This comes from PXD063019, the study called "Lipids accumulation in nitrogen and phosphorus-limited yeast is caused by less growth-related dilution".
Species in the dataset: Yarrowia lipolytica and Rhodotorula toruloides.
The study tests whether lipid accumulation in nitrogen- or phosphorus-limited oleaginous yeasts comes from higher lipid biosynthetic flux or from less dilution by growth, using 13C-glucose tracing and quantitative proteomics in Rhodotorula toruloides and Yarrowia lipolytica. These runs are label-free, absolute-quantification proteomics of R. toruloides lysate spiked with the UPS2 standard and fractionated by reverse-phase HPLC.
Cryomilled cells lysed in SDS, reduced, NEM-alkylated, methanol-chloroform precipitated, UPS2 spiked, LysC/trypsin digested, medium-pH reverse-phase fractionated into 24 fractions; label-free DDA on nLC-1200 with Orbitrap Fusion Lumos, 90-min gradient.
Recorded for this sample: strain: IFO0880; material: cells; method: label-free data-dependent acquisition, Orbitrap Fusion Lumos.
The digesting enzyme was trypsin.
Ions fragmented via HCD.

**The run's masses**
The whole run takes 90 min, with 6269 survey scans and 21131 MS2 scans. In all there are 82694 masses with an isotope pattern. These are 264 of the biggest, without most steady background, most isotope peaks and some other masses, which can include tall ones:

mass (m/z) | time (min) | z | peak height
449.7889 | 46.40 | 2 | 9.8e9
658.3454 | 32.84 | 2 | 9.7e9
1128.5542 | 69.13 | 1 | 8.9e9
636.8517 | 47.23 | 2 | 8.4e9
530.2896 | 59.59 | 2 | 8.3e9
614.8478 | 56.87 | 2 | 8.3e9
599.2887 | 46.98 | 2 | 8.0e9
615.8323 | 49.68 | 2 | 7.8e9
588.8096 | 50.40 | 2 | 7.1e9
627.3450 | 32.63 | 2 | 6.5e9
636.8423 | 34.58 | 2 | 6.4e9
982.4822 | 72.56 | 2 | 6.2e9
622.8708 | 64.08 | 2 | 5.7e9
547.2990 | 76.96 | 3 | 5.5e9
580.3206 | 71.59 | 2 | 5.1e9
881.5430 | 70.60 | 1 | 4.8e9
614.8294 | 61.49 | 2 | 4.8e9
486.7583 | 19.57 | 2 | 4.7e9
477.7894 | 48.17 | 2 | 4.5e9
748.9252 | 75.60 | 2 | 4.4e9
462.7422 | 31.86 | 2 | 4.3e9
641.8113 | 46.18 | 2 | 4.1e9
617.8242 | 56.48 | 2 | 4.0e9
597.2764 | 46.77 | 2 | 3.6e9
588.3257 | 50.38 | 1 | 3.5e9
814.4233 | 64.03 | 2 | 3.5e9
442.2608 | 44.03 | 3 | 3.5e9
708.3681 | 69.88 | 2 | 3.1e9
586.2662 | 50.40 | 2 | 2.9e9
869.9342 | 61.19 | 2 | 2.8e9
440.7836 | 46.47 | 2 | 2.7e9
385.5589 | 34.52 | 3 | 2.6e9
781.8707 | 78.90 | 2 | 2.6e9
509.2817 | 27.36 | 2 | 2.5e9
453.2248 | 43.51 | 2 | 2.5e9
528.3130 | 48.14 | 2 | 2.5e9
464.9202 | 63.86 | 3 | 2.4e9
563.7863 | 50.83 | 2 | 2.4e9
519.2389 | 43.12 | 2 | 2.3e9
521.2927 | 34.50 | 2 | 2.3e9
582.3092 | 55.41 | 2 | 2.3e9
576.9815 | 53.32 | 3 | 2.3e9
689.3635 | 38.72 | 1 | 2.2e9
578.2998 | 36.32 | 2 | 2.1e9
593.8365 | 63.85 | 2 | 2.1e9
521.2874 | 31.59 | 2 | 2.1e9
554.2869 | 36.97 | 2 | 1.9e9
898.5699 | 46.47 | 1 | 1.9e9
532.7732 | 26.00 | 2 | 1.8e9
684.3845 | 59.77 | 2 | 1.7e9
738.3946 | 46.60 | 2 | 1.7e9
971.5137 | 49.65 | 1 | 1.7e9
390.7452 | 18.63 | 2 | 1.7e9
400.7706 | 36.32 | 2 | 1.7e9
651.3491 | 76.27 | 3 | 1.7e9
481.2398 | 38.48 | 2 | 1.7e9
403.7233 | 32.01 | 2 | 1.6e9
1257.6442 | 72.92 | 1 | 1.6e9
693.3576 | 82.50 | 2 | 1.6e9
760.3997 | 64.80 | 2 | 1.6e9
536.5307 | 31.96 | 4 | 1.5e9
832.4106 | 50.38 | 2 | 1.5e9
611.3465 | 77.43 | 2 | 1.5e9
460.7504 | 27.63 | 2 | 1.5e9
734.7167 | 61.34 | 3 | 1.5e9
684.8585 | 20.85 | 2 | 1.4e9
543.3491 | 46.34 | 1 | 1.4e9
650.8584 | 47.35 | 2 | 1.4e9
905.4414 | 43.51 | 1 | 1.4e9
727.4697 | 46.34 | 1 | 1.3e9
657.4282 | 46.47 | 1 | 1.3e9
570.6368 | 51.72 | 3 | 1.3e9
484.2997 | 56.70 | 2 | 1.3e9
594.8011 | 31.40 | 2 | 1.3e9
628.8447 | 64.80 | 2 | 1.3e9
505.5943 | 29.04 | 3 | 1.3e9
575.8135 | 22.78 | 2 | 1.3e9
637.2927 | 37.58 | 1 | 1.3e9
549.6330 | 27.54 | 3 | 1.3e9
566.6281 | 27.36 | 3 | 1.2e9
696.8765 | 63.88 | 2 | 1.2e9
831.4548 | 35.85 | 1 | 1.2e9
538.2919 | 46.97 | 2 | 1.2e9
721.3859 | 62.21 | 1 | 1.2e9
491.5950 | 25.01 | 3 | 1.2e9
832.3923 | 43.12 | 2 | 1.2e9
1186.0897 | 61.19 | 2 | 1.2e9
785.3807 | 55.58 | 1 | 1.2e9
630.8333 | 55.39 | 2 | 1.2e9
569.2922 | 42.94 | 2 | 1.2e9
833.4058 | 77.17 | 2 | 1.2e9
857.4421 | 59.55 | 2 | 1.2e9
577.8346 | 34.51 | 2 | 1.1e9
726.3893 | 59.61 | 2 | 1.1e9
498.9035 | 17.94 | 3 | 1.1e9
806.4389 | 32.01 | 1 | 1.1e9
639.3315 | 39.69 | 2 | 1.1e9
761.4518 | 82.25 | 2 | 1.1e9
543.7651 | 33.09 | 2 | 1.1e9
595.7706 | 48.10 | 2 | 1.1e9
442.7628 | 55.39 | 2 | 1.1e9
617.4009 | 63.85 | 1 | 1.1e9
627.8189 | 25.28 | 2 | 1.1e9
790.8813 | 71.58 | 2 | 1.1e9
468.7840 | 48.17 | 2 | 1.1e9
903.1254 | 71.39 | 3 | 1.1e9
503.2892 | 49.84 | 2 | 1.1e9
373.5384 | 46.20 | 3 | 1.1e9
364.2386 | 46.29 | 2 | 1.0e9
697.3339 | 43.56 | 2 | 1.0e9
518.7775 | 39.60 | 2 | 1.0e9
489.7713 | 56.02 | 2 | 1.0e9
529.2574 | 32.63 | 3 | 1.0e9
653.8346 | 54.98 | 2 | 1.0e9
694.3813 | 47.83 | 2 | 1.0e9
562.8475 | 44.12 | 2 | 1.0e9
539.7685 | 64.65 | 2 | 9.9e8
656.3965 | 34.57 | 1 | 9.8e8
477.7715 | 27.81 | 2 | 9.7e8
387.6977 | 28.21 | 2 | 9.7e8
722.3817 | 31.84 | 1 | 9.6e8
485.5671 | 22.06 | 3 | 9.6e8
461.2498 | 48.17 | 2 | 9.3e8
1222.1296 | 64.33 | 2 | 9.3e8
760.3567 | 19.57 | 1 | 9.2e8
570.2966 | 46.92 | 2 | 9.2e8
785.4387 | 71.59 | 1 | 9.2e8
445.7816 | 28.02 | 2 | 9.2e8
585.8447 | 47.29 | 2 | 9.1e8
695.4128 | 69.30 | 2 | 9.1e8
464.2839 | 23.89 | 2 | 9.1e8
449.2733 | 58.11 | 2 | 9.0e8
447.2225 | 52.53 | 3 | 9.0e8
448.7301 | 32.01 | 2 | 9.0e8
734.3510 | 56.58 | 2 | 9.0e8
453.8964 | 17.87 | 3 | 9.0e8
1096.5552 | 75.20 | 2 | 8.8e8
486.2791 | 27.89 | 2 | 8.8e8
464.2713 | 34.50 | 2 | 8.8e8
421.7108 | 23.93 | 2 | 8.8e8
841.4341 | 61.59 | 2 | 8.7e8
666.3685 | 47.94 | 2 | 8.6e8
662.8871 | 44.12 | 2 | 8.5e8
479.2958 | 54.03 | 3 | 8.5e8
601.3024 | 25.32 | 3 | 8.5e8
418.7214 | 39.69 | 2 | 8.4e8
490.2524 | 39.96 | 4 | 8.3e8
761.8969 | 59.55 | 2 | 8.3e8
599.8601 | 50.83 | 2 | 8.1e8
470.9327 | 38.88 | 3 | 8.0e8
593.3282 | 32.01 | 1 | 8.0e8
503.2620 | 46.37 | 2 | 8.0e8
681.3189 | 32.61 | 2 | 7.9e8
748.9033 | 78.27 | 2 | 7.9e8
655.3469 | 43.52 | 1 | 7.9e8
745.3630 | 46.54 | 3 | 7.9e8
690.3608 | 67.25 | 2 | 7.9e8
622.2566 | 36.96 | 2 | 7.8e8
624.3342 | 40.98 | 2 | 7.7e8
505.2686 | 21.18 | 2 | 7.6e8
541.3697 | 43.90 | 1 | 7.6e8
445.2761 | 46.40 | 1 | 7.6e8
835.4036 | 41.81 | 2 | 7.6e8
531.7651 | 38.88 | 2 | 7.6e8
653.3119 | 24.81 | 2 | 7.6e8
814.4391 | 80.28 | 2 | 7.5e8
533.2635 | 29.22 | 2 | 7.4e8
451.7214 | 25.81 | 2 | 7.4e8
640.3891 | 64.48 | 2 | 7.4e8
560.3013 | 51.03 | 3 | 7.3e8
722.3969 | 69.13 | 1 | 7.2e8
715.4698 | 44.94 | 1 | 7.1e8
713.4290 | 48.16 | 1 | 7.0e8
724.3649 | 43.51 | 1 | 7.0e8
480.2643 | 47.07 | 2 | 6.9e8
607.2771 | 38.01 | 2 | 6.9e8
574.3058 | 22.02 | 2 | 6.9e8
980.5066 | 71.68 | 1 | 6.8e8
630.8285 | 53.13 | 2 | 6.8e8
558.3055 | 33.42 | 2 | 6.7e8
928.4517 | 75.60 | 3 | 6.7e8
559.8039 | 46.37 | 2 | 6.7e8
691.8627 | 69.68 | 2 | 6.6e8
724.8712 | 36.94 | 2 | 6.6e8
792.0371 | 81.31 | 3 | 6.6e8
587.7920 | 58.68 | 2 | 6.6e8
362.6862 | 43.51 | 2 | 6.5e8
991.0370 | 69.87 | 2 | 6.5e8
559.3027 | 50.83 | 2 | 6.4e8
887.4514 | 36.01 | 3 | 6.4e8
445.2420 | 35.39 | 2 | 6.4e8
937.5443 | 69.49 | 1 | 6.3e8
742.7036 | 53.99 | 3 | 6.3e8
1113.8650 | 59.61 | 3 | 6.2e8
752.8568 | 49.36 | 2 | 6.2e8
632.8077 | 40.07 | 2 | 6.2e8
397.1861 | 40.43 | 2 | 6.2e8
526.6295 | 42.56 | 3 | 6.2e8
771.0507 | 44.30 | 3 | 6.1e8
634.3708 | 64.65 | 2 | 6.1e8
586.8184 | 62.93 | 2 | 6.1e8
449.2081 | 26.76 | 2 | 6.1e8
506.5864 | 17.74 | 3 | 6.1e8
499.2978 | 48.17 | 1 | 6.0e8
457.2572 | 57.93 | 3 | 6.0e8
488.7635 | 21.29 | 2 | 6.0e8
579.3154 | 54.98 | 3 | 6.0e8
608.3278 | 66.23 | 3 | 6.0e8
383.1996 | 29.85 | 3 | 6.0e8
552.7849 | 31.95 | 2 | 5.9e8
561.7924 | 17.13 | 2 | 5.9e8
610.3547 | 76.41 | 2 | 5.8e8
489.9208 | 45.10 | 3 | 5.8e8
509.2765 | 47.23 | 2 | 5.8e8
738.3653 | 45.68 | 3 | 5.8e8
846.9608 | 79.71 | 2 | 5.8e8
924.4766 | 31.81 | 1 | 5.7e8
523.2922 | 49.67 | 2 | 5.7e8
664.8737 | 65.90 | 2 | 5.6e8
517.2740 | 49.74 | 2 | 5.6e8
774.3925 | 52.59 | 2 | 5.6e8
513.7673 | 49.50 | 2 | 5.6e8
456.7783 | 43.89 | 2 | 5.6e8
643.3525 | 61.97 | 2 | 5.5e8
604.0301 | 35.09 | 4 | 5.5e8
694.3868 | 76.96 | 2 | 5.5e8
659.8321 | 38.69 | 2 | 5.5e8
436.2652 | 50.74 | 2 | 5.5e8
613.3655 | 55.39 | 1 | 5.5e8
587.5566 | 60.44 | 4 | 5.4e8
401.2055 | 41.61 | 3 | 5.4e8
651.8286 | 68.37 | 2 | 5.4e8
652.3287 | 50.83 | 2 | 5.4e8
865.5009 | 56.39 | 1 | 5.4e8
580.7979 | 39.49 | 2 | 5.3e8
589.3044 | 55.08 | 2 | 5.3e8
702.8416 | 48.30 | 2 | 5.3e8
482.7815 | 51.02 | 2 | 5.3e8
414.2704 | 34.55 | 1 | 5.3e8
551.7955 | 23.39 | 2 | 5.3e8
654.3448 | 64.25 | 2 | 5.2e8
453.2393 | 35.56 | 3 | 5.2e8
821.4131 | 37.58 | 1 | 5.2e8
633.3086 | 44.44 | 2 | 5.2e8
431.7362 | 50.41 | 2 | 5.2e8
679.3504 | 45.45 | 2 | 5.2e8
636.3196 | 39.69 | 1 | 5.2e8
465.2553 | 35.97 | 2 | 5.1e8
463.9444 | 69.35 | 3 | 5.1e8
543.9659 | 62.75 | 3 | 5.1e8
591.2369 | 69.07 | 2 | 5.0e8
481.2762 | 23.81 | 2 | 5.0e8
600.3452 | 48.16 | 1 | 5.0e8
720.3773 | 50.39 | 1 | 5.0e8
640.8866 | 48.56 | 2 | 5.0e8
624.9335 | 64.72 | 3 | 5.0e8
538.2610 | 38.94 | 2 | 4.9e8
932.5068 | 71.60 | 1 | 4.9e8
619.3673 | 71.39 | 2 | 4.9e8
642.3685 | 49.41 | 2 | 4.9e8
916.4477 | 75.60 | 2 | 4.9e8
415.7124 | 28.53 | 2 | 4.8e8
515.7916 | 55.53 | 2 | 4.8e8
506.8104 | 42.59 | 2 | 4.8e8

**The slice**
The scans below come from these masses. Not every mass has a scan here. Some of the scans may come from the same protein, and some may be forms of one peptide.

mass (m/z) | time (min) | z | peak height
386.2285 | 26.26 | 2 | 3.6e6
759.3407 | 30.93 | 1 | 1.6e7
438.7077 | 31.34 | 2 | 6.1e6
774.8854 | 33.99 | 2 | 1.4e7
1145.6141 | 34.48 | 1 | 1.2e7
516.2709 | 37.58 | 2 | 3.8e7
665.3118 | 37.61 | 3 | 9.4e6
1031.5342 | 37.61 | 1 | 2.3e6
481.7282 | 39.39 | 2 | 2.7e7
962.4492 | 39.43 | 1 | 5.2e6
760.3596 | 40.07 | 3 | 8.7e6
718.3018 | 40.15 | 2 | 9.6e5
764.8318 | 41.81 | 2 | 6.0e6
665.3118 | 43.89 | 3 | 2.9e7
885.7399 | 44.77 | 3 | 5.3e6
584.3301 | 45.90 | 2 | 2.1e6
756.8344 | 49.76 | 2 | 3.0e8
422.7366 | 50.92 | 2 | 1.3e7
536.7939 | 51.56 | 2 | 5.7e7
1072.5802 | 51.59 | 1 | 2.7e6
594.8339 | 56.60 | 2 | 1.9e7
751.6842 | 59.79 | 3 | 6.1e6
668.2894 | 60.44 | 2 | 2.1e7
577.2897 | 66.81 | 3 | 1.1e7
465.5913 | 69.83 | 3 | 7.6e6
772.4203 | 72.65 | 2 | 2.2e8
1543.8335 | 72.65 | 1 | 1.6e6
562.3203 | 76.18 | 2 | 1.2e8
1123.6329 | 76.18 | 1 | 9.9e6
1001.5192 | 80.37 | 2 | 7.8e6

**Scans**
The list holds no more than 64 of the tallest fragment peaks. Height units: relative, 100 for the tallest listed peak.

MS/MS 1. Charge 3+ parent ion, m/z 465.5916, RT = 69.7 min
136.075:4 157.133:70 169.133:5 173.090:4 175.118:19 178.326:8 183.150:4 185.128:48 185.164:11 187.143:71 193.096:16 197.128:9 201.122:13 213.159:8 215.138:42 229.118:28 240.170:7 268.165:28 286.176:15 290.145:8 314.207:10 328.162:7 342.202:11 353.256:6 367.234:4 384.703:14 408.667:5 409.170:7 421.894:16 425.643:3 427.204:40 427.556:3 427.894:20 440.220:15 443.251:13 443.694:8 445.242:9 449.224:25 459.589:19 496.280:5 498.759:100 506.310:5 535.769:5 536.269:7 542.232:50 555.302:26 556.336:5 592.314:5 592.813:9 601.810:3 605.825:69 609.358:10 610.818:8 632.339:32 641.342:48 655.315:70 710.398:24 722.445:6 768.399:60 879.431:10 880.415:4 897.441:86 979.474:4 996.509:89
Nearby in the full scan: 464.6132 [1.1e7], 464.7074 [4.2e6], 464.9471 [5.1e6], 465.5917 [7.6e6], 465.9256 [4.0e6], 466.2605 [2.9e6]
What each peak is: y1+ +R 175.12, y2+ +N[Deamidated] 290.15, y3+ +H 427.20, y4+ +D 542.23, y5+ +I 655.32, y5++ 328.16, y6+ +I 768.40, y6++ 384.70, y7+ +E 897.44, y7++ 449.22, y8+ +V 996.51, y8++ 498.76, y9++ +I 555.30, y10++ +T 605.83, y11++ +A 641.34, y11+++ 427.89, b2+ +LA 185.13, b3+ +T 286.18, y7-H2O+ 879.43, y7-NH3+ 880.42, y7-H2O++ 440.22, y8-NH3+ 979.47, y11-H2O++ 632.34, b3-H2O+ 268.17, b6-H2O+ 609.36, b7-H2O+ 722.45, a2+ 157.13, precursor-H2O+++ 459.59, int AT 173.09, int IV-CO 185.16, int TI-CO 187.14, int TI-H2O 197.13, int VE-CO 201.12, int IV 213.16, int TI 215.14, int VE 229.12, int TIV 314.21, int IVE 342.20, int TIVE 443.25
Peptide matches: {"LATIVEIIDHN[Deamidated]R": 0.99}
From: RHTO0S05e01002g1_1 (AAT19DRAFT_15054, A0A061AZX1)

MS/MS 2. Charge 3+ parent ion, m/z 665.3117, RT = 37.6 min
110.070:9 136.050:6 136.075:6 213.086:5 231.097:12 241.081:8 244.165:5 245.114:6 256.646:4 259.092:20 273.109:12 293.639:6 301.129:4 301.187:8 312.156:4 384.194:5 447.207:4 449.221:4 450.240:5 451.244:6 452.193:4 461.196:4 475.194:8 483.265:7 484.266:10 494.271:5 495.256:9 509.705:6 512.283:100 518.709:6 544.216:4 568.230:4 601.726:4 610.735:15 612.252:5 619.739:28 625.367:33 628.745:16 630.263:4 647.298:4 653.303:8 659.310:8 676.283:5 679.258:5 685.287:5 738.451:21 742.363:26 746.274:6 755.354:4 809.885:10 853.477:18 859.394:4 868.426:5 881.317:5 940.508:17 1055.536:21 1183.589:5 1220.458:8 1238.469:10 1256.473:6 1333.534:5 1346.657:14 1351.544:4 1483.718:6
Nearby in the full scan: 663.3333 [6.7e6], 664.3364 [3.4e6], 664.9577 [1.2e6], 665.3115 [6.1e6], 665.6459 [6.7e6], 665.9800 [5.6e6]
What each peak is: y2+ +PK 244.17, y3+ +G 301.19, y5+ +PN 512.28, y5++ 256.65, y6+ +L 625.37, y7+ +L 738.45, y8+ +D 853.48, y9+ +S 940.51, y10+ +D 1055.54, y11+ +Q 1183.59, y12+ +Y 1346.66, y13+ +H 1483.72, y13++ 742.36, y15++ +VH[Oxidation] 868.43, b2+ +EE 259.09, b10+ 1256.47, b10++ 628.75, b11++ +L 685.29, y5-NH3+ 495.26, y14-H2O++ 809.89, b2-H2O+ 241.08, b5-H2O+ 630.26, b7-H2O++ 461.20, b8-H2O++ 518.71, b10-H2O+ 1238.47, b10-H2O++ 619.74, b11-H2O+ 1351.54, b11-H2O++ 676.28, a2+ 231.10, precursor-H2O+++ 659.31, int HY 301.13, int HYQD 544.22, immonium H 110.07, immonium Y 136.08
Peptide matches: {"EEVH[Oxidation]HYQDSDLLPNGPK": 0.70}
From: Pyruvate dehydrogenase E1 component subunit alpha (RHTO0S_18e00540g, A0A061BKJ2), if the peptide is right

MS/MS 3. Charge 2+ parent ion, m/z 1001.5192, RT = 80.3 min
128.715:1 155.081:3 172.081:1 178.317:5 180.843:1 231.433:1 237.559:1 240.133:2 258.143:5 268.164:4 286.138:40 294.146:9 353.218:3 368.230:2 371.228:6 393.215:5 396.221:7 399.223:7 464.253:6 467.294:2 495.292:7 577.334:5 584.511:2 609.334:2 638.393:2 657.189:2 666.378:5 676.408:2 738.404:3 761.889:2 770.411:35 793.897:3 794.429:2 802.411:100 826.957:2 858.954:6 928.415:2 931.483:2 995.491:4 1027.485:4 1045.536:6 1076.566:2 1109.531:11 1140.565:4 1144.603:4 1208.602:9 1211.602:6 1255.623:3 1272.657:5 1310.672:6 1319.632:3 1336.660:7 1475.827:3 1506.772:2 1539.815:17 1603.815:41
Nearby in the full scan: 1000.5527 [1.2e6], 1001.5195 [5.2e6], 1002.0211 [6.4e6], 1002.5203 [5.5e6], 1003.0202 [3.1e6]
What each peak is: y2+ +M[Oxidation]K 294.15, y3+ +V 393.22, y4+ +A 464.25, y5+ +L 577.33, y6+ +V 676.41, y9+ +GM[Oxidation]D 995.49, y10+ +N 1109.53, y11+ +V 1208.60, y12+ +Q 1336.66, y14+ +GI 1506.77, y15+ +P 1603.82, y15++ 802.41, y16++ +I 858.95, b3+ +GDL 286.14, b4+ +I 399.22, b7+ +PGI 666.38, b8+ +Q 794.43, b12+ 1211.60, y9-CH4SO+ 931.48, y10-CH4SO+ 1045.54, y11-CH4SO+ 1144.60, y12-CH4SO+ 1272.66, y12-NH3+ 1319.63, y15-CH4SO+ 1539.82, y15-CH4SO++ 770.41, y15-NH3++ 793.90, y16-CH4SO++ 826.96, a3+ 258.14, a4+ 371.23, int PG 155.08, int IPG 268.16, int PGIQ 396.22, int PGIQV 495.29, int PGIQVN 609.33
Peptide matches: {"GDLIPGIQVNGM[Oxidation]DVLAVM[Oxidation]K": 0.99}
From: Pyruvate dehydrogenase E1 component subunit alpha (RHTO0S_18e00540g, A0A061BKJ2)

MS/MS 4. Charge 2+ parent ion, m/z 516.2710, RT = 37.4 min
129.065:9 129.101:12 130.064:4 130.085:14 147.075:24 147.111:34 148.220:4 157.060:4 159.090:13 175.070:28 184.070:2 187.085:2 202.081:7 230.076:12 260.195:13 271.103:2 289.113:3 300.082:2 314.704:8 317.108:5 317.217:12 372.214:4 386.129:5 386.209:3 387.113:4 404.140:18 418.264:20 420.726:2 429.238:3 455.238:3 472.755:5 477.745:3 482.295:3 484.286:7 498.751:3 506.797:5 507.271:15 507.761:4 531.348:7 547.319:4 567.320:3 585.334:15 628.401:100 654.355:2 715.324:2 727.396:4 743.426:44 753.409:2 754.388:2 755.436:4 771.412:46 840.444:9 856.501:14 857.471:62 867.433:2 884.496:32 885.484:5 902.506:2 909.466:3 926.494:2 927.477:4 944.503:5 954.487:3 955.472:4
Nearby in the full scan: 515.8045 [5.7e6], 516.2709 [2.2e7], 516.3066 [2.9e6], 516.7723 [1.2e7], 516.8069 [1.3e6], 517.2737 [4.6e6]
What each peak is: y1+ +K 147.11, y2+ +L 260.20, y3+ +G 317.22, y4+ +T 418.26, y5+ +I 531.35, y6+ +P 628.40, y6++ 314.70, y7+ +D 743.43, y7++ 372.21, y8+ +N 857.47, y8++ 429.24, y9+ +S 944.50, y9++ 472.76, b2+ +SS 175.07, b3+ +N 289.11, b4+ +D 404.14, b7+ +PIT 715.32, y1-H2O+ 129.10, y1-NH3+ 130.09, y8-NH3+ 840.44, y8-NH3++ 420.73, y9-H2O+ 926.49, y9-NH3+ 927.48, b2-H2O+ 157.06, b3-H2O+ 271.10, b4-H2O+ 386.13, b4-NH3+ 387.11, a2+ 147.08, precursor-NH3++ 507.76, int SN-H2O 184.07, int SN 202.08, int ND 230.08, int SND 317.11, int PITGL 482.30
Peptide matches: {"SSNDPITGLK": 0.99}
From: Pyruvate dehydrogenase E1 component subunit alpha (RHTO0S_18e00540g, A0A061BKJ2)

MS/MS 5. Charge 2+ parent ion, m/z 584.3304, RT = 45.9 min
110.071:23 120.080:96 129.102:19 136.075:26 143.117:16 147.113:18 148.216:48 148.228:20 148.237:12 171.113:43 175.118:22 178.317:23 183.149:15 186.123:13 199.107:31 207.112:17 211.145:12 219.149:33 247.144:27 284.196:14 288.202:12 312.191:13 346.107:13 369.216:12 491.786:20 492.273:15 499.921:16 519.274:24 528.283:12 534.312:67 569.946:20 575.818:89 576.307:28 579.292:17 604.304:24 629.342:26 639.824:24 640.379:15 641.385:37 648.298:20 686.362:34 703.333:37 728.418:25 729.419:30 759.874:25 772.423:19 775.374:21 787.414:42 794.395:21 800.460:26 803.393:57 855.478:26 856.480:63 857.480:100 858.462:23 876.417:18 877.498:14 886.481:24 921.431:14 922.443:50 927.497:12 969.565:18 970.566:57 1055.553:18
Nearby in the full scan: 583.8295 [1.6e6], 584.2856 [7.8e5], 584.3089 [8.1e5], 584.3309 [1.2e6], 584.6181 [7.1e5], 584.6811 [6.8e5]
What each peak is: no ion series assigned
Peptide matches: no reliable match

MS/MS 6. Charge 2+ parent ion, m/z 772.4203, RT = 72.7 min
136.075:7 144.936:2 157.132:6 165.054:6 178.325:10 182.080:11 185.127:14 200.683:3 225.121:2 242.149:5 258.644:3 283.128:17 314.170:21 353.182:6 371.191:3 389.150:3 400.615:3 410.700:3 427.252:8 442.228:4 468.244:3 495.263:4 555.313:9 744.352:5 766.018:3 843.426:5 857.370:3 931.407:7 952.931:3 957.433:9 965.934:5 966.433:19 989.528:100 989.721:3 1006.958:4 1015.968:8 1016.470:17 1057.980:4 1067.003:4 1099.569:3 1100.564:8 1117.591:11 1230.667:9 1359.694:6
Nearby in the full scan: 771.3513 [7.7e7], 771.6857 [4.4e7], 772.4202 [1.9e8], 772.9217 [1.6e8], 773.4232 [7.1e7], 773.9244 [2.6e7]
What each peak is: y8+ 989.53, y8++ 495.26, y9+ +Q 1117.59, y10+ +L 1230.67, y11+ +E 1359.69, b2+ +LA 185.13, b3+ +E 314.17, b4+ +L 427.25, b5+ +Q 555.31, y9-H2O+ 1099.57, y9-NH3+ 1100.56, a2+ 157.13, int LQ 242.15, int ELQ-H2O 353.18, int ELQ 371.19, int AELQ 442.23, int ELQP 468.24, int PQIEEF 744.35
Peptide matches: {"LAELQPQIEEFVK": 0.90}
From: methionine--tRNA ligase (FGENESH: predicted gene_3.344, A0A0K3CBL9)

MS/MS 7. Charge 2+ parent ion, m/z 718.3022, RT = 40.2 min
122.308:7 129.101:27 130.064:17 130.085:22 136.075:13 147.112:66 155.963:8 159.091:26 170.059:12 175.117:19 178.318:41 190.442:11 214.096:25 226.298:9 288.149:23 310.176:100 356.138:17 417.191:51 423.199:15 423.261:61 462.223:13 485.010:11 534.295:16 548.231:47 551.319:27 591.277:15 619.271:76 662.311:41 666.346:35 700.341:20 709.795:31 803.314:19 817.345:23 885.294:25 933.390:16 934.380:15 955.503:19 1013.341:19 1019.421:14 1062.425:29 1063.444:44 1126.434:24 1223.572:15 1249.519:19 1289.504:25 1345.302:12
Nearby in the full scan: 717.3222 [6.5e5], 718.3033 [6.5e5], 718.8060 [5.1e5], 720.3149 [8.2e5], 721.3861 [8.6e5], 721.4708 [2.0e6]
What each peak is: y1+ +K 147.11, y2+ +Y 310.18, y3+ +L 423.26, y4+ +Q 551.32, y5+ +D 666.35, y6+ +C[Trioxidation] 817.35, y8+ +MA 1019.42, b2+ +RM 288.15, b3+ +E 417.19, b4+ +M 548.23, b5+ +A 619.27, b7+ +C[Trioxidation]D 885.29, b8+ +Q 1013.34, b9+ +L 1126.43, b10+ +Y 1289.50, y1-H2O+ 129.10, y1-NH3+ 130.09, y4-NH3+ 534.30, a5+ 591.28, precursor-NH3++ 709.80, immonium Y 136.08
Peptide matches: {"RMEMAC[Trioxidation]DQLYK": 0.90}
From: Pyruvate dehydrogenase E1 component subunit alpha (RHTO0S_18e00540g, A0A061BKJ2)

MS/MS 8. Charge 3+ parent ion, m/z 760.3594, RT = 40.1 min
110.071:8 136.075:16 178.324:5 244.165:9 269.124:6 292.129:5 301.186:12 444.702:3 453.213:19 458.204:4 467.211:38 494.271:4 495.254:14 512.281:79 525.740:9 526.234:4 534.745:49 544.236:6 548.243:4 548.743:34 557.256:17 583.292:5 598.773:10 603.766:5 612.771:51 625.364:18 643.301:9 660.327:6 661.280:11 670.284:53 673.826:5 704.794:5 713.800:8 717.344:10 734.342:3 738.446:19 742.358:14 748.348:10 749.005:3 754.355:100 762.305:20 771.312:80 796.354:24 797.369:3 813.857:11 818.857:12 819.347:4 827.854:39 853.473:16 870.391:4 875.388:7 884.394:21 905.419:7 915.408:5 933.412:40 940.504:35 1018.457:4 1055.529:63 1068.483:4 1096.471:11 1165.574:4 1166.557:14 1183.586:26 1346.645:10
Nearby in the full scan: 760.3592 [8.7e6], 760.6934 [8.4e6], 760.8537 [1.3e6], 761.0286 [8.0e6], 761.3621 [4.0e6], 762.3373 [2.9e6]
What each peak is: y2+ +PK 244.17, y3+ +G 301.19, y5+ +PN 512.28, y6+ +L 625.36, y7+ +L 738.45, y8+ +D 853.47, y9+ +S 940.50, y10+ +D 1055.53, y11+ +Q 1183.59, y12+ +Y 1346.65, y12++ 673.83, y13++ +H 742.36, y18+++ 717.34, b4+ 544.24, b5+ +V 643.30, b6+ +H[Oxidation] 796.35, b7+ +H 933.41, b7++ 467.21, b8+ +Y 1096.47, b8++ 548.74, b9++ +Q 612.77, b10++ +D 670.28, b11++ +S 713.80, b12++ +D 771.31, b13++ +L 827.85, b14++ +L 884.39, b17++ +PNG 1018.46, y5-NH3+ 495.25, y11-H2O+ 1165.57, y11-NH3+ 1166.56, y11-H2O++ 583.29, b2-NH3+ 269.12, b7-H2O+ 915.41, b7-H2O++ 458.20, b9-H2O++ 603.77, b10-H2O++ 661.28, b11-H2O++ 704.79, b12-H2O++ 762.31, b13-H2O++ 818.86, b13-NH3++ 819.35, b14-H2O++ 875.39, a7+ 905.42, a8+ 1068.48, precursor-H2O+++ 754.36, int YQ 292.13, immonium H 110.07, immonium Y 136.08
Peptide matches: {"EREEVH[Oxidation]HYQDSDLLPNGPK": 0.90}
From: Pyruvate dehydrogenase E1 component subunit alpha (RHTO0S_18e00540g, A0A061BKJ2)

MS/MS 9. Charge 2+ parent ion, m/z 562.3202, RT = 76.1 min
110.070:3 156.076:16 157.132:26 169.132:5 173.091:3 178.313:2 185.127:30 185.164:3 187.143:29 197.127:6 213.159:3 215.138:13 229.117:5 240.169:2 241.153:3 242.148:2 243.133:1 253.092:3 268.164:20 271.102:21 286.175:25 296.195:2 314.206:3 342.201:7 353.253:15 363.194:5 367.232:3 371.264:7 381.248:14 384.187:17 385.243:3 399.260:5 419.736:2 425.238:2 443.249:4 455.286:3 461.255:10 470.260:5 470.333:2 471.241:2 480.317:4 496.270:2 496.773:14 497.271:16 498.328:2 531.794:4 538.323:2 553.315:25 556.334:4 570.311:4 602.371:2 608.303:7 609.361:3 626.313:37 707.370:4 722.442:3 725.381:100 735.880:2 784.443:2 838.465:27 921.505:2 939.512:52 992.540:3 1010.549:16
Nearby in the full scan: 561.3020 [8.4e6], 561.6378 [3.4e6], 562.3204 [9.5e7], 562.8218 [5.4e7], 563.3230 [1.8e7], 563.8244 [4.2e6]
Compared with scan 1, the neutral mass is about 271.13 Da lighter. Shared peaks include scan 1's b2+ and b3+. Shifted by that mass: scan 1's y3+ to 156.08 (y1+ here), y4+ to 271.10 (y2+ here), y5+ to 384.19 (y3+ here), y6+ to 497.27 (y4+ here), y7+ to 626.31 (y5+ here).
What each peak is: y1+ +H 156.08, y2+ +D 271.10, y3+ +I 384.19, y4+ +I 497.27, y5+ +E 626.31, y6+ +V 725.38, y6++ 363.19, y7+ +I 838.47, y7++ 419.74, y8+ +T 939.51, y8++ 470.26, y9+ +A 1010.55, b2+ +LA 185.13, b3+ +T 286.18, b4+ +I 399.26, b5+ +V 498.33, y2-H2O+ 253.09, y5-H2O+ 608.30, y6-H2O+ 707.37, y8-H2O+ 921.51, y8-H2O++ 461.26, y9-H2O+ 992.54, y9-H2O++ 496.77, b3-H2O+ 268.16, b4-H2O+ 381.25, b5-H2O+ 480.32, b6-H2O+ 609.36, b7-H2O+ 722.44, a2+ 157.13, a4+ 371.26, a5+ 470.33, precursor-H2O++ 553.32, int AT 173.09, int IV-CO 185.16, int TI-CO 187.14, int TI-H2O 197.13, int IV 213.16, int TI 215.14, int VE 229.12, int EI 243.13, int TIV-H2O 296.20, int TIV 314.21, int IVE 342.20, int ATIV 385.24, int TIVE 443.25, int IVEI 455.29, int EIID 471.24, immonium H 110.07
Peptide matches: {"LATIVEIIDH": 0.99}
From: RHTO0S05e01002g1_1 (AAT19DRAFT_15054, A0A061AZX1)

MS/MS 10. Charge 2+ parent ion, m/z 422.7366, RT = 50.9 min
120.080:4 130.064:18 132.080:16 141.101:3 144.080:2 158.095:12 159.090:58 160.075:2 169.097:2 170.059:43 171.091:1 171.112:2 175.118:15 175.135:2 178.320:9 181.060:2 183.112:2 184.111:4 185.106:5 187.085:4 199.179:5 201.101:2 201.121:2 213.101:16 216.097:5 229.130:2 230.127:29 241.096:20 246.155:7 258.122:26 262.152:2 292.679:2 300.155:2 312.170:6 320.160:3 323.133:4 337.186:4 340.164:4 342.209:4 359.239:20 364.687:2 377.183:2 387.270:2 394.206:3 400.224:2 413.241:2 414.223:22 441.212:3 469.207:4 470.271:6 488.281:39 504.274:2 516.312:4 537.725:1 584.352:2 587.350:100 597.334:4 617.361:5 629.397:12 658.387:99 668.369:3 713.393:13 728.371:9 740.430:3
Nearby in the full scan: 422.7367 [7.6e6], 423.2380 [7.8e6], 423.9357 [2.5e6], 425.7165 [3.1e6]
What each peak is: y1+ +R 175.12, y2+ +A 246.16, y3+ +L 359.24, y4+ +E 488.28, y5+ +V 587.35, y6+ +A 658.39, b2+ +WA 258.12, y2-NH3+ 229.13, y3-NH3+ 342.21, y4-H2O+ 470.27, a2+ 230.13, precursor-NH3++ 414.22, int AV 171.11, int AVE 300.16, immonium W 159.09
Peptide matches: {"WAVELAR": 0.99}
From: D-arabinono-1,4-lactone oxidase (AAT19DRAFT_10490, A0A2S9ZYW5)

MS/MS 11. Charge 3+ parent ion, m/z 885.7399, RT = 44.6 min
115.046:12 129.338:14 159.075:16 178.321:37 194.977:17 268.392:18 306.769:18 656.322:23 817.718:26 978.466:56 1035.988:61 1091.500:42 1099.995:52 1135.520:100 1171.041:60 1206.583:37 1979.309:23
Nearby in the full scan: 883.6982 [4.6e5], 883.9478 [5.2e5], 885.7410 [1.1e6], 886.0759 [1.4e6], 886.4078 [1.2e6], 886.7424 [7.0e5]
What each peak is: y11+ 1206.58, y19++ 978.47, y20++ +N[Deamidated] 1035.99, y21++ +Q 1100.00, y22++ +A 1135.52, y23++ +A 1171.04, y21-NH3++ 1091.50, a2+ 159.08
Peptide matches: {"DAQAAQN[Deamidated]GQAEGAHVGPTVQMGEPYK": 0.60}
From: BY PROTMAP: gi|472583735|gb|EMS21359.1| ARID/BRIGHT DNA-binding domain containing protein [Rhodosporidium toruloides NP11] gi|647403768|emb|CDR49834.1| RHTO0S39e00232g1_1 [Rhodosporidium toruloides] (FGENESH: predicted gene_4.135, A0A0K3CC71), if the peptide is right

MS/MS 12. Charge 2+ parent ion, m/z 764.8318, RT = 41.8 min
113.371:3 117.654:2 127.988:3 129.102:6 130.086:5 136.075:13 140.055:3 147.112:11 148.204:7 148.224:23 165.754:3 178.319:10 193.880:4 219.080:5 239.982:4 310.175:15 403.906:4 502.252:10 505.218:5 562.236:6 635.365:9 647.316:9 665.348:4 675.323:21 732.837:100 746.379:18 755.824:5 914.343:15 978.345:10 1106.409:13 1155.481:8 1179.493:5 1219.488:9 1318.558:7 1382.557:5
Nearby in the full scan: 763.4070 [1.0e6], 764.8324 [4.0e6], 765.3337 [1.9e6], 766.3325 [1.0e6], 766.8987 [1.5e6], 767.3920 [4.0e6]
Relative to scan 7, the neutral mass is about 93.06 Da heavier. Shared peaks include that scan's y1+ and y2+. Moved by the same mass: that scan's b7+ to 978.35, b8+ to 1106.41, b9+ to 1219.49, b10+ to 1382.56.
What each peak is: y1+ +K 147.11, y2+ +Y 310.18, b7+ 978.35, b8+ +Q 1106.41, b9+ +L 1219.49, b10+ +Y 1382.56, y1-H2O+ 129.10, y1-NH3+ 130.09, b7-CH4SO+ 914.34, b10-CH4SO+ 1318.56, precursor-CH4SO++ 732.84, precursor-H2O++ 755.82, immonium Y 136.08
Peptide matches: {"RMEM[Oxidation]AC[Nethylmaleimide]DQLYK": 0.55, "RM[Oxidation]EMAC[Nethylmaleimide]DQLYK": 0.35}
From: Pyruvate dehydrogenase E1 component subunit alpha (RHTO0S_18e00540g, A0A061BKJ2)

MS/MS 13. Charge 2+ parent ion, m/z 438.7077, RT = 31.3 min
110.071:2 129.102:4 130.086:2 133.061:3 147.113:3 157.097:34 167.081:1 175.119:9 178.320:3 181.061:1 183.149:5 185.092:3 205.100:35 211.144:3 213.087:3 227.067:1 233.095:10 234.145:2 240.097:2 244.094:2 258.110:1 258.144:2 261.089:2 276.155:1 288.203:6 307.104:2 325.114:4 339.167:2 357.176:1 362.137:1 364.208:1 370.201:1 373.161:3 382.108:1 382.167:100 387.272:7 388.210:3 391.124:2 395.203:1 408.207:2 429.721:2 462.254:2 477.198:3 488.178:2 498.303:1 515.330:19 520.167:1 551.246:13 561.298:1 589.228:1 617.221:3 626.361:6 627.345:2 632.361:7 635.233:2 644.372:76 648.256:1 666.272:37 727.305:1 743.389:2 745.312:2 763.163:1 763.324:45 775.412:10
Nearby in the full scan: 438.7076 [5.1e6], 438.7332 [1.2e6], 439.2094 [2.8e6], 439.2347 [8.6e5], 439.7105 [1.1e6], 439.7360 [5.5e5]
What each peak is: no ion series assigned
Peptide matches: not identified

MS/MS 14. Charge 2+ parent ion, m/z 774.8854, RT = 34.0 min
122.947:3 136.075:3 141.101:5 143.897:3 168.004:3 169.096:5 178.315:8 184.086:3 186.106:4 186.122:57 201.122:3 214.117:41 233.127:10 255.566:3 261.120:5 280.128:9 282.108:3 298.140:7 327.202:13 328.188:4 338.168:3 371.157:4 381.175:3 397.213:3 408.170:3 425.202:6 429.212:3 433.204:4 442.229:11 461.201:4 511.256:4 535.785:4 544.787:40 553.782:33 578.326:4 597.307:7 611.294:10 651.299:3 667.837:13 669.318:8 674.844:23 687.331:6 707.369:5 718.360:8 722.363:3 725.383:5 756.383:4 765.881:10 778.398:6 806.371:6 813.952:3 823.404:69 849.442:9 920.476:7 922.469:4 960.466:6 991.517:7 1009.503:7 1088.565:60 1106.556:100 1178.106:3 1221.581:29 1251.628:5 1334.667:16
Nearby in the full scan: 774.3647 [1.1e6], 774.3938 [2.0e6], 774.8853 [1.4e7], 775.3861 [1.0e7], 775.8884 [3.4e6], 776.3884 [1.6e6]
What each peak is: y5+ 578.33, y6+ +E 707.37, y7+ +A 778.40, y8+ +A 849.44, y9+ +A 920.48, y10+ +A 991.52, y11+ +P 1088.57, y11++ 544.79, y12+ +Y 1251.63, y13++ +P 674.84, y14++ +S 718.36, b3+ +[Acetyl]-ASP 298.14, b4+ +Y 461.20, y11-H2O++ 535.79, b3-H2O+ 280.13, a4+ 433.20, precursor-H2O++ 765.88, int PYPA 429.21, immonium Y 136.08
Peptide matches: {"[Acetyl]-ASPYPAAAAESSTRK": 0.99}
From: methionine--tRNA ligase (FGENESH: predicted gene_3.344, A0A0K3CBL9)
Likely interfering peptide: NVLDPSVPEHQANK (2+, m/z 774.39): b2+ 214.12, b3+ 327.20, b4+ 442.23, y5+ 597.31, b7+ 725.38, y7+ 823.40, y8+ 922.47, y9+ 1009.50, y10+ 1106.56, y11+ 1221.58, y12+ 1334.67

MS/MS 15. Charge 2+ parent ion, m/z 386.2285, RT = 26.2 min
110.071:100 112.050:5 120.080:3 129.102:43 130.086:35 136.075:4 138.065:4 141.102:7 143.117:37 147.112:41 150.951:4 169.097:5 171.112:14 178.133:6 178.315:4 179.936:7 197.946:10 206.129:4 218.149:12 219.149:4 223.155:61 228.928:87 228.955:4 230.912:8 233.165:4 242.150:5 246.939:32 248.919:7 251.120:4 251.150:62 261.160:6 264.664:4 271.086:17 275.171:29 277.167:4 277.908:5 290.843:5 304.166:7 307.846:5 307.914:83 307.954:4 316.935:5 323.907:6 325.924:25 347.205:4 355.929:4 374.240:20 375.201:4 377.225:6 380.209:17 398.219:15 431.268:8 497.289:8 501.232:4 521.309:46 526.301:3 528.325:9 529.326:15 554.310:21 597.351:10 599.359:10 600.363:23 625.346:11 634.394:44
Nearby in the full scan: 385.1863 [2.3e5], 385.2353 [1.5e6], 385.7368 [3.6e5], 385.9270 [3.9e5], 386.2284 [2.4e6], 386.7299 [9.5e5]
What each peak is: y1+ +K 147.11, y2+ +A 218.15, y3+ +G 275.17, y4+ +V 374.24, y5+ +F 521.31, y5++ 261.16, y6+ +L 634.39, b2+ +HL 251.15, b3+ +F 398.22, b4+ +V 497.29, b5+ +G 554.31, b6+ +A 625.35, y1-H2O+ 129.10, y1-NH3+ 130.09, b3-H2O+ 380.21, a2+ 223.16, a6+ 597.35, precursor-H2O++ 377.23, int FVG 304.17, int FVGA 375.20, immonium H 110.07, immonium F 120.08
Peptide matches: {"HLFVGAK": 0.99}
From: BY PROTMAP: gi|472587860|gb|EMS25356.1| CORD and CS domain containing protein [Rhodosporidium toruloides NP11] gi|647401638|emb|CDR48015.1| RHTO0S15e05006g1_1 [Rhodosporidium toruloides] (FGENESH: predicted gene_7.337, A0A0K3CLK2)

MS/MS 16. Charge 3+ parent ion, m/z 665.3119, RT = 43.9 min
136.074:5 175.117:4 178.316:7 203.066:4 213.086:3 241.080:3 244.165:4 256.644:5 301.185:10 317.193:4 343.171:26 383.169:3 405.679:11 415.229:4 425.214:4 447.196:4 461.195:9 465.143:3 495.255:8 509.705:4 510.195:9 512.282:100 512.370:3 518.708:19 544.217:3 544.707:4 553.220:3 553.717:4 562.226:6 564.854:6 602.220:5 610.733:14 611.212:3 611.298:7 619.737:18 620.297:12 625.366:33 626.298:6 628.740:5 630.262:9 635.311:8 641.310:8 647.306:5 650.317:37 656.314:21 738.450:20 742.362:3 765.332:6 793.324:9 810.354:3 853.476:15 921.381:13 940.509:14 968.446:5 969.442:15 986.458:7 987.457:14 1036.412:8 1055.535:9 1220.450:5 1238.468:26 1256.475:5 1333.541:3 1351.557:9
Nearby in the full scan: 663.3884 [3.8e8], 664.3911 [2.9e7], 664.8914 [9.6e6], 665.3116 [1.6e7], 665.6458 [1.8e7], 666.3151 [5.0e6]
Against scan 8, the neutral mass is about 285.14 Da lighter. Recurring here: scan 8's y3+, y5+, y6+, y7+, y8+, y9+, y10+ and y13++. Shifted by that mass, divided by the ion's charge: scan 8's b12++ to 628.74 (b10++ here).
What each peak is: y2+ +PK 244.17, y3+ +G 301.19, y4+ +N 415.23, y5+ +P 512.28, y5++ 256.64, y6+ +L 625.37, y7+ +L 738.45, y8+ +D 853.48, y9+ +S 940.51, y10+ +D 1055.54, y13++ +HYQ 742.36, b10+ 1256.48, b10++ 628.74, y5-NH3+ 495.26, b2-H2O+ 241.08, b5-H2O+ 630.26, b6-H2O+ 793.32, b7-H2O+ 921.38, b7-H2O++ 461.20, b8-H2O+ 1036.41, b8-H2O++ 518.71, b9-H2O++ 562.23, b10-H2O+ 1238.47, b10-H2O++ 619.74, b11-H2O+ 1351.56, int DS 203.07, int HYQD 544.22, immonium Y 136.07
Peptide matches: {"EEVH[Oxidation]HYQDSDLLPNGPK": 0.65, "EEVHH[Oxidation]YQDSDLLPNGPK": 0.05}
From: Pyruvate dehydrogenase E1 component subunit alpha (RHTO0S_18e00540g, A0A061BKJ2), if the peptide is right

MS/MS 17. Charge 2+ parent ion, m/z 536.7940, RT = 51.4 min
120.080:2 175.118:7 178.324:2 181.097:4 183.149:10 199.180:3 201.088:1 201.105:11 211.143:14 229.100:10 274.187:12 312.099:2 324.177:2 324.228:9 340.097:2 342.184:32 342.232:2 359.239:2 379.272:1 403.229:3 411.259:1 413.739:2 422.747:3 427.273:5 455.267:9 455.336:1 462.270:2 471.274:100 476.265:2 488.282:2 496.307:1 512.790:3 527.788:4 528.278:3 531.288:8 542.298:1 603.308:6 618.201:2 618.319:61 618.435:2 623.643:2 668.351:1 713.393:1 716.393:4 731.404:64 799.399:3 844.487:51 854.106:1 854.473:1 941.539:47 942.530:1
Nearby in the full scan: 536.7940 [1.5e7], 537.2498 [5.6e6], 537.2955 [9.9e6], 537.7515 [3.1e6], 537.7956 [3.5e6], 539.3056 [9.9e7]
What each peak is: y1+ +R 175.12, y2+ +V 274.19, y3+ +E 403.23, y4+ +Q 531.29, y5+ +S 618.32, y6+ +L 731.40, y7+ +L 844.49, y7++ 422.75, y8+ +P 941.54, y8++ 471.27, b2+ +MP 229.10, b3+ +L 342.18, b4+ +L 455.27, b5+ +S 542.30, b7+ +QE 799.40, y6-H2O+ 713.39, y7-H2O++ 413.74, y8-H2O++ 462.27, b3-H2O+ 324.18, a2+ 201.11, a4+ 427.27, precursor-H2O++ 527.79, precursor-NH3++ 528.28, int PL-CO 183.15, int PL 211.14, int PLL 324.23, int PLLS 411.26
Peptide matches: {"MPLLSQEVR": 0.99}
From: ATPase GET3 (FGENESH: predicted gene_6.118, A0A0K3CFQ0)

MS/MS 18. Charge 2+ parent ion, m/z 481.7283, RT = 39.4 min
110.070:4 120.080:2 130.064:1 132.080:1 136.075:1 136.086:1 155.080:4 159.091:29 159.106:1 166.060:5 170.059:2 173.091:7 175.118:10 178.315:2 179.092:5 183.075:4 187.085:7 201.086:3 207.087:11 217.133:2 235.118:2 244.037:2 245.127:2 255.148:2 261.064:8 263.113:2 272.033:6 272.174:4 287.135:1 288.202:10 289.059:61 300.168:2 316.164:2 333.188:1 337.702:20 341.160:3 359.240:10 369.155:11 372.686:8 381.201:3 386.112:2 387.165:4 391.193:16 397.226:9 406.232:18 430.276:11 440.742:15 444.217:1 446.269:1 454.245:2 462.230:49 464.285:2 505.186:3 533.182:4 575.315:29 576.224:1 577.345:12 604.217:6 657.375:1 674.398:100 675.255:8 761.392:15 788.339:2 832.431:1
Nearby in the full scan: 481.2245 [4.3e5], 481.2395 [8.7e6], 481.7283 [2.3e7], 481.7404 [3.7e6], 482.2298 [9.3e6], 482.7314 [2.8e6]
What each peak is: y1+ +R 175.12, y2+ +L 288.20, y3+ +A 359.24, y4+ +A 430.28, y5+ +F 577.35, y6+ +P 674.40, y6++ 337.70, y7++ +H 406.23, b2+ +C[Trioxidation]H 289.06, b3+ +P 386.11, b4+ +F 533.18, b5+ +A 604.22, b6+ +A 675.26, b7+ +L 788.34, y6-NH3+ 657.38, a2+ 261.06, a4+ 505.19, a5+ 576.22, int PF-CO 217.13, int HP 235.12, int PF 245.13, int PFA 316.16, immonium H 110.07, immonium F 120.08
Peptide matches: {"C[Trioxidation]HPFAALR": 0.90}
From: Pyruvate dehydrogenase E1 component subunit alpha (RHTO0S_18e00540g, A0A061BKJ2)

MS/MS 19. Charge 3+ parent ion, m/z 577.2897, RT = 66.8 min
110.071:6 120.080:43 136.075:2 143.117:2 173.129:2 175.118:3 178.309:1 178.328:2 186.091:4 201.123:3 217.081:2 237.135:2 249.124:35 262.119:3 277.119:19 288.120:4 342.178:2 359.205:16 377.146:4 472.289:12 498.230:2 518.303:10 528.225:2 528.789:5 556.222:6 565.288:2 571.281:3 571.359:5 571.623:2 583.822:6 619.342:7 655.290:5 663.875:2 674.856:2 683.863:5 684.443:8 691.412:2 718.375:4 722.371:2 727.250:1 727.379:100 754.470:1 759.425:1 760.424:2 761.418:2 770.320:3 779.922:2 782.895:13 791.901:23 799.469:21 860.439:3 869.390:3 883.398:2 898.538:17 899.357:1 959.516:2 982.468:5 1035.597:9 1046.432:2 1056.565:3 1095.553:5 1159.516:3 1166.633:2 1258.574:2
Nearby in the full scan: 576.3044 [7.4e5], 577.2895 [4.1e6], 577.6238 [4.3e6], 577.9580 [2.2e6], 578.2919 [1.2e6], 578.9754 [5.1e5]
What each peak is: y1+ +R 175.12, y3+ +PS 359.21, y4+ +L 472.29, y5+ +V 571.36, y6+ +L 684.44, y7+ +D 799.47, y8+ +V 898.54, y9+ +H 1035.60, y9++ 518.30, y10+ +M 1166.63, y10++ 583.82, y11++ +A 619.34, y12++ +E 683.86, y13++ +S 727.38, y14++ +E 791.90, b2+ +FE 277.12, b9+ 1046.43, b10+ +L 1159.52, b11+ +V 1258.57, y3-NH3+ 342.18, y12-H2O++ 674.86, y13-H2O++ 718.38, y14-H2O++ 782.90, a2+ 249.12, precursor-NH3+++ 571.62, int ES 217.08, int HV 237.14, int SEA 288.12, immonium H 110.07, immonium F 120.08
Peptide matches: {"FESEAMHVDLVLPSR": 0.99}
From: BY PROTMAP: gi|472587860|gb|EMS25356.1| CORD and CS domain containing protein [Rhodosporidium toruloides NP11] gi|647401638|emb|CDR48015.1| RHTO0S15e05006g1_1 [Rhodosporidium toruloides] (FGENESH: predicted gene_7.337, A0A0K3CLK2)

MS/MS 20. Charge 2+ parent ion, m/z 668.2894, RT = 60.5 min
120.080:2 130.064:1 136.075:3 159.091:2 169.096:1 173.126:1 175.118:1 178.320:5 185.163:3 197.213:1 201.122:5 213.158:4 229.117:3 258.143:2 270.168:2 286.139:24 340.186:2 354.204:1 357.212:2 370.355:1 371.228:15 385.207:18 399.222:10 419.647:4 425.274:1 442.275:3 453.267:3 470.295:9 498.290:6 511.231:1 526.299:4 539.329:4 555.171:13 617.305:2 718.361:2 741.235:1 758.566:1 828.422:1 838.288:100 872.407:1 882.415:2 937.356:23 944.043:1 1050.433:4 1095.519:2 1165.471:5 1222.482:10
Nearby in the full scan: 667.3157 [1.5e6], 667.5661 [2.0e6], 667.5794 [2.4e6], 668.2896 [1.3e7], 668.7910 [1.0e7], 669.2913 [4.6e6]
What each peak is: y1+ +R 175.12, y7+ 937.36, y8+ +L 1050.43, b2+ +VE 229.12, b3+ +G 286.14, b4+ +L 399.22, a2+ 201.12, a3+ 258.14, a4+ 371.23
Peptide matches: {"VEGLEEMDEER": 0.45}
From: a variant or close relative of D-arabinono-1,4-lactone oxidase (AAT19DRAFT_10490, A0A2S9ZYW5), if the peptide is right

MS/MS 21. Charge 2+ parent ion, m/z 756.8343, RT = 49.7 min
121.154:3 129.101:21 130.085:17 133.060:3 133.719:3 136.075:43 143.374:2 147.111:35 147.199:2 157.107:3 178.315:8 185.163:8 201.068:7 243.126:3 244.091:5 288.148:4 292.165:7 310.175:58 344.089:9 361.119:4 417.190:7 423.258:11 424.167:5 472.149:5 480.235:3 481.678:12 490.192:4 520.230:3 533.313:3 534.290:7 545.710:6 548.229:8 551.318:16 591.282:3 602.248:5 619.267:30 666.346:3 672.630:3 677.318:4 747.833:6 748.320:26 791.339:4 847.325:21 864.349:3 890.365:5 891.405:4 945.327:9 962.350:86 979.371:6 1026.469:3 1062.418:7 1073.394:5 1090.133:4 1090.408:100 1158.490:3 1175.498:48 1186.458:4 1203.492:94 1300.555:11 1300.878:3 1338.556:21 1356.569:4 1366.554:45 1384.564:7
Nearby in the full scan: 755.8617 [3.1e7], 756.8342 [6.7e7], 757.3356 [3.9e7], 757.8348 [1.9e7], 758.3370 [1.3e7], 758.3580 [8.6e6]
Against scan 7, this peptide measures about 77.06 Da heavier. The peaks in common include scan 7's b3+, b4+, b5+, y1+, y2+, y3+, y4+ and y5+. Moved by the same mass: that scan's b7+ to 962.35, b8+ to 1090.41, b9+ to 1203.49, b10+ to 1366.55.
What each peak is: y1+ +K 147.11, y2+ +Y 310.18, y3+ +L 423.26, y4+ +Q 551.32, y5+ +D 666.35, y10+ 1356.57, b2+ +RM 288.15, b3+ +E 417.19, b4+ +M 548.23, b5+ +A 619.27, b6+ +C[Nethylmaleimide] 847.33, b6++ 424.17, b7+ +D 962.35, b7++ 481.68, b8+ +Q 1090.41, b8++ 545.71, b9+ +L 1203.49, b9++ 602.25, b10+ +Y 1366.55, y1-H2O+ 129.10, y1-NH3+ 130.09, y2-H2O+ 292.17, y4-NH3+ 534.29, y10-H2O+ 1338.56, b7-NH3+ 945.33, b9-NH3+ 1186.46, a8+ 1062.42, a9+ 1175.50, precursor-H2O++ 747.83, precursor-NH3++ 748.32, int DQ 244.09, int C[Nethylmaleimide]D 344.09, int C[Nethylmaleimide]DQ 472.15, immonium Y 136.08
Peptide matches: {"RMEMAC[Nethylmaleimide]DQLYK": 0.99}
From: Pyruvate dehydrogenase E1 component subunit alpha (RHTO0S_18e00540g, A0A061BKJ2)

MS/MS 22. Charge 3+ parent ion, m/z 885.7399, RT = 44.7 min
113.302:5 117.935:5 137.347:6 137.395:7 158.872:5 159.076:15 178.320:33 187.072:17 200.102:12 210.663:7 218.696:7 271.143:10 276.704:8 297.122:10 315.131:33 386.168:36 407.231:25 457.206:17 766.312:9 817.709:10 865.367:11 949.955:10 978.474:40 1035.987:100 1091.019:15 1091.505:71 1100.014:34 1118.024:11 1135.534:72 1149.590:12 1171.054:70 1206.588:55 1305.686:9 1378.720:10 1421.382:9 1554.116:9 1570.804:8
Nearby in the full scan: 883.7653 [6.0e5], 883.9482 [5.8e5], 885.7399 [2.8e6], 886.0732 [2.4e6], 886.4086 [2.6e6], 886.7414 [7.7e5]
What each peak is: y3+ +PYK 407.23, y11+ 1206.59, y18++ 949.96, y19++ +G 978.47, y20++ +N[Deamidated] 1035.99, y21++ +Q 1100.01, y22++ +A 1135.53, y23++ +A 1171.05, b2+ +DA 187.07, b3+ +Q 315.13, b4+ +A 386.17, b5+ +A 457.21, y21-H2O++ 1091.02, y21-NH3++ 1091.51, b3-H2O+ 297.12, a2+ 159.08, int AQ 200.10, int AQA 271.14
Peptide matches: {"DAQAAQN[Deamidated]GQAEGAHVGPTVQMGEPYK": 0.90}
From: BY PROTMAP: gi|472583735|gb|EMS21359.1| ARID/BRIGHT DNA-binding domain containing protein [Rhodosporidium toruloides NP11] gi|647403768|emb|CDR49834.1| RHTO0S39e00232g1_1 [Rhodosporidium toruloides] (FGENESH: predicted gene_4.135, A0A0K3CC71)

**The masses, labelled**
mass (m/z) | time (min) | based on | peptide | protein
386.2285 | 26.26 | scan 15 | HLFVGAK | BY PROTMAP: gi|472587860|gb|EMS25356.1| CORD and CS domain containing protein [Rhodosporidium toruloides NP11] gi|647401638|emb|CDR48015.1| RHTO0S15e05006g1_1 [Rhodosporidium toruloides] (A0A0K3CLK2)
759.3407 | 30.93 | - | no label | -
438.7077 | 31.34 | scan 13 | no label | -
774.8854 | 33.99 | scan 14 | [Acetyl]-ASPYPAAAAESSTRK | methionine--tRNA ligase (A0A0K3CBL9)
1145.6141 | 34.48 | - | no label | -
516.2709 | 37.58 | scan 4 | SSNDPITGLK | Pyruvate dehydrogenase E1 component subunit alpha (A0A061BKJ2)
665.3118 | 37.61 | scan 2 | EEVH[Oxidation]HYQDSDLLPNGPK (uncertain) | Pyruvate dehydrogenase E1 component subunit alpha (A0A061BKJ2), if the peptide is right
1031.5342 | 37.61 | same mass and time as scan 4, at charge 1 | SSNDPITGLK | Pyruvate dehydrogenase E1 component subunit alpha (A0A061BKJ2)
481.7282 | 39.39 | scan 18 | C[Trioxidation]HPFAALR | Pyruvate dehydrogenase E1 component subunit alpha (A0A061BKJ2)
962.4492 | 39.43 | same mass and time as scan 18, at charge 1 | C[Trioxidation]HPFAALR | Pyruvate dehydrogenase E1 component subunit alpha (A0A061BKJ2)
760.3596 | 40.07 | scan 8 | EREEVH[Oxidation]HYQDSDLLPNGPK | Pyruvate dehydrogenase E1 component subunit alpha (A0A061BKJ2)
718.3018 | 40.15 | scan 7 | RMEMAC[Trioxidation]DQLYK | Pyruvate dehydrogenase E1 component subunit alpha (A0A061BKJ2)
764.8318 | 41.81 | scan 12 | RMEM[Oxidation]AC[Nethylmaleimide]DQLYK (site uncertain) | Pyruvate dehydrogenase E1 component subunit alpha (A0A061BKJ2)
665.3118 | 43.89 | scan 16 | EEVH[Oxidation]HYQDSDLLPNGPK (uncertain) | Pyruvate dehydrogenase E1 component subunit alpha (A0A061BKJ2), if the peptide is right
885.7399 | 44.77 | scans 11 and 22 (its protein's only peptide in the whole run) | DAQAAQN[Deamidated]GQAEGAHVGPTVQMGEPYK | BY PROTMAP: gi|472583735|gb|EMS21359.1| ARID/BRIGHT DNA-binding domain containing protein [Rhodosporidium toruloides NP11] gi|647403768|emb|CDR49834.1| RHTO0S39e00232g1_1 [Rhodosporidium toruloides] (A0A0K3CC71) (rests on one peptide)
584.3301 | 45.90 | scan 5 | no label | -
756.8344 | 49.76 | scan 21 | RMEMAC[Nethylmaleimide]DQLYK | Pyruvate dehydrogenase E1 component subunit alpha (A0A061BKJ2)
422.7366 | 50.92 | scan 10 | WAVELAR | D-arabinono-1,4-lactone oxidase (A0A2S9ZYW5)
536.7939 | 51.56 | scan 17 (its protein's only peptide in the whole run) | MPLLSQEVR | ATPase GET3 (A0A0K3CFQ0) (rests on one peptide)
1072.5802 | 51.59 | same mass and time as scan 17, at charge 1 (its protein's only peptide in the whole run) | MPLLSQEVR | ATPase GET3 (A0A0K3CFQ0) (rests on one peptide)
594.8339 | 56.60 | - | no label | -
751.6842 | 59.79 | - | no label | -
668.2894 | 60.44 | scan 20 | VEGLEEMDEER (only a guess) | a variant or close relative of D-arabinono-1,4-lactone oxidase (A0A2S9ZYW5), if the peptide is right
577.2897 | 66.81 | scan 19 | FESEAMHVDLVLPSR | BY PROTMAP: gi|472587860|gb|EMS25356.1| CORD and CS domain containing protein [Rhodosporidium toruloides NP11] gi|647401638|emb|CDR48015.1| RHTO0S15e05006g1_1 [Rhodosporidium toruloides] (A0A0K3CLK2)
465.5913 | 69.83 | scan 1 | LATIVEIIDHN[Deamidated]R | RHTO0S05e01002g1_1 (A0A061AZX1)
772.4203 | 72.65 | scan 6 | LAELQPQIEEFVK | methionine--tRNA ligase (A0A0K3CBL9)
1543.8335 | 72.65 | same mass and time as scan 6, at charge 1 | LAELQPQIEEFVK | methionine--tRNA ligase (A0A0K3CBL9)
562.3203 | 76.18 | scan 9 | LATIVEIIDH | RHTO0S05e01002g1_1 (A0A061AZX1)
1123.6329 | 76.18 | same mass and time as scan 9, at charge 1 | LATIVEIIDH | RHTO0S05e01002g1_1 (A0A061AZX1)
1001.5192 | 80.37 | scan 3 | GDLIPGIQVNGM[Oxidation]DVLAVM[Oxidation]K | Pyruvate dehydrogenase E1 component subunit alpha (A0A061BKJ2)

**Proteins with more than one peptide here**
- Scans 1 and 9: 2 peptides of RHTO0S05e01002g1_1 (AAT19DRAFT_15054, A0A061AZX1). These scans cover residues 27-38 of its 138 residues.
- Scans 3, 4, 7, 8, 12, 18 and 21: 5 peptides of Pyruvate dehydrogenase E1 component subunit alpha (RHTO0S_18e00540g, A0A061BKJ2). These scans cover residues 82-92, 129-136, 257-275, 323-332 and 394-412 of its 429 residues. Scans 2 and 16 may belong here too.
- Scans 6 and 14: 2 peptides of methionine--tRNA ligase (FGENESH: predicted gene_3.344, A0A0K3CBL9). These scans cover residues 2-16 and 232-244 of its 710 residues.
- Scans 15 and 19: 2 peptides of BY PROTMAP: gi|472587860|gb|EMS25356.1| CORD and CS domain containing protein [Rhodosporidium toruloides NP11] gi|647401638|emb|CDR48015.1| RHTO0S15e05006g1_1 [Rhodosporidium toruloides] (FGENESH: predicted gene_7.337, A0A0K3CLK2). These scans cover residues 211-217 and 258-272 of its 356 residues.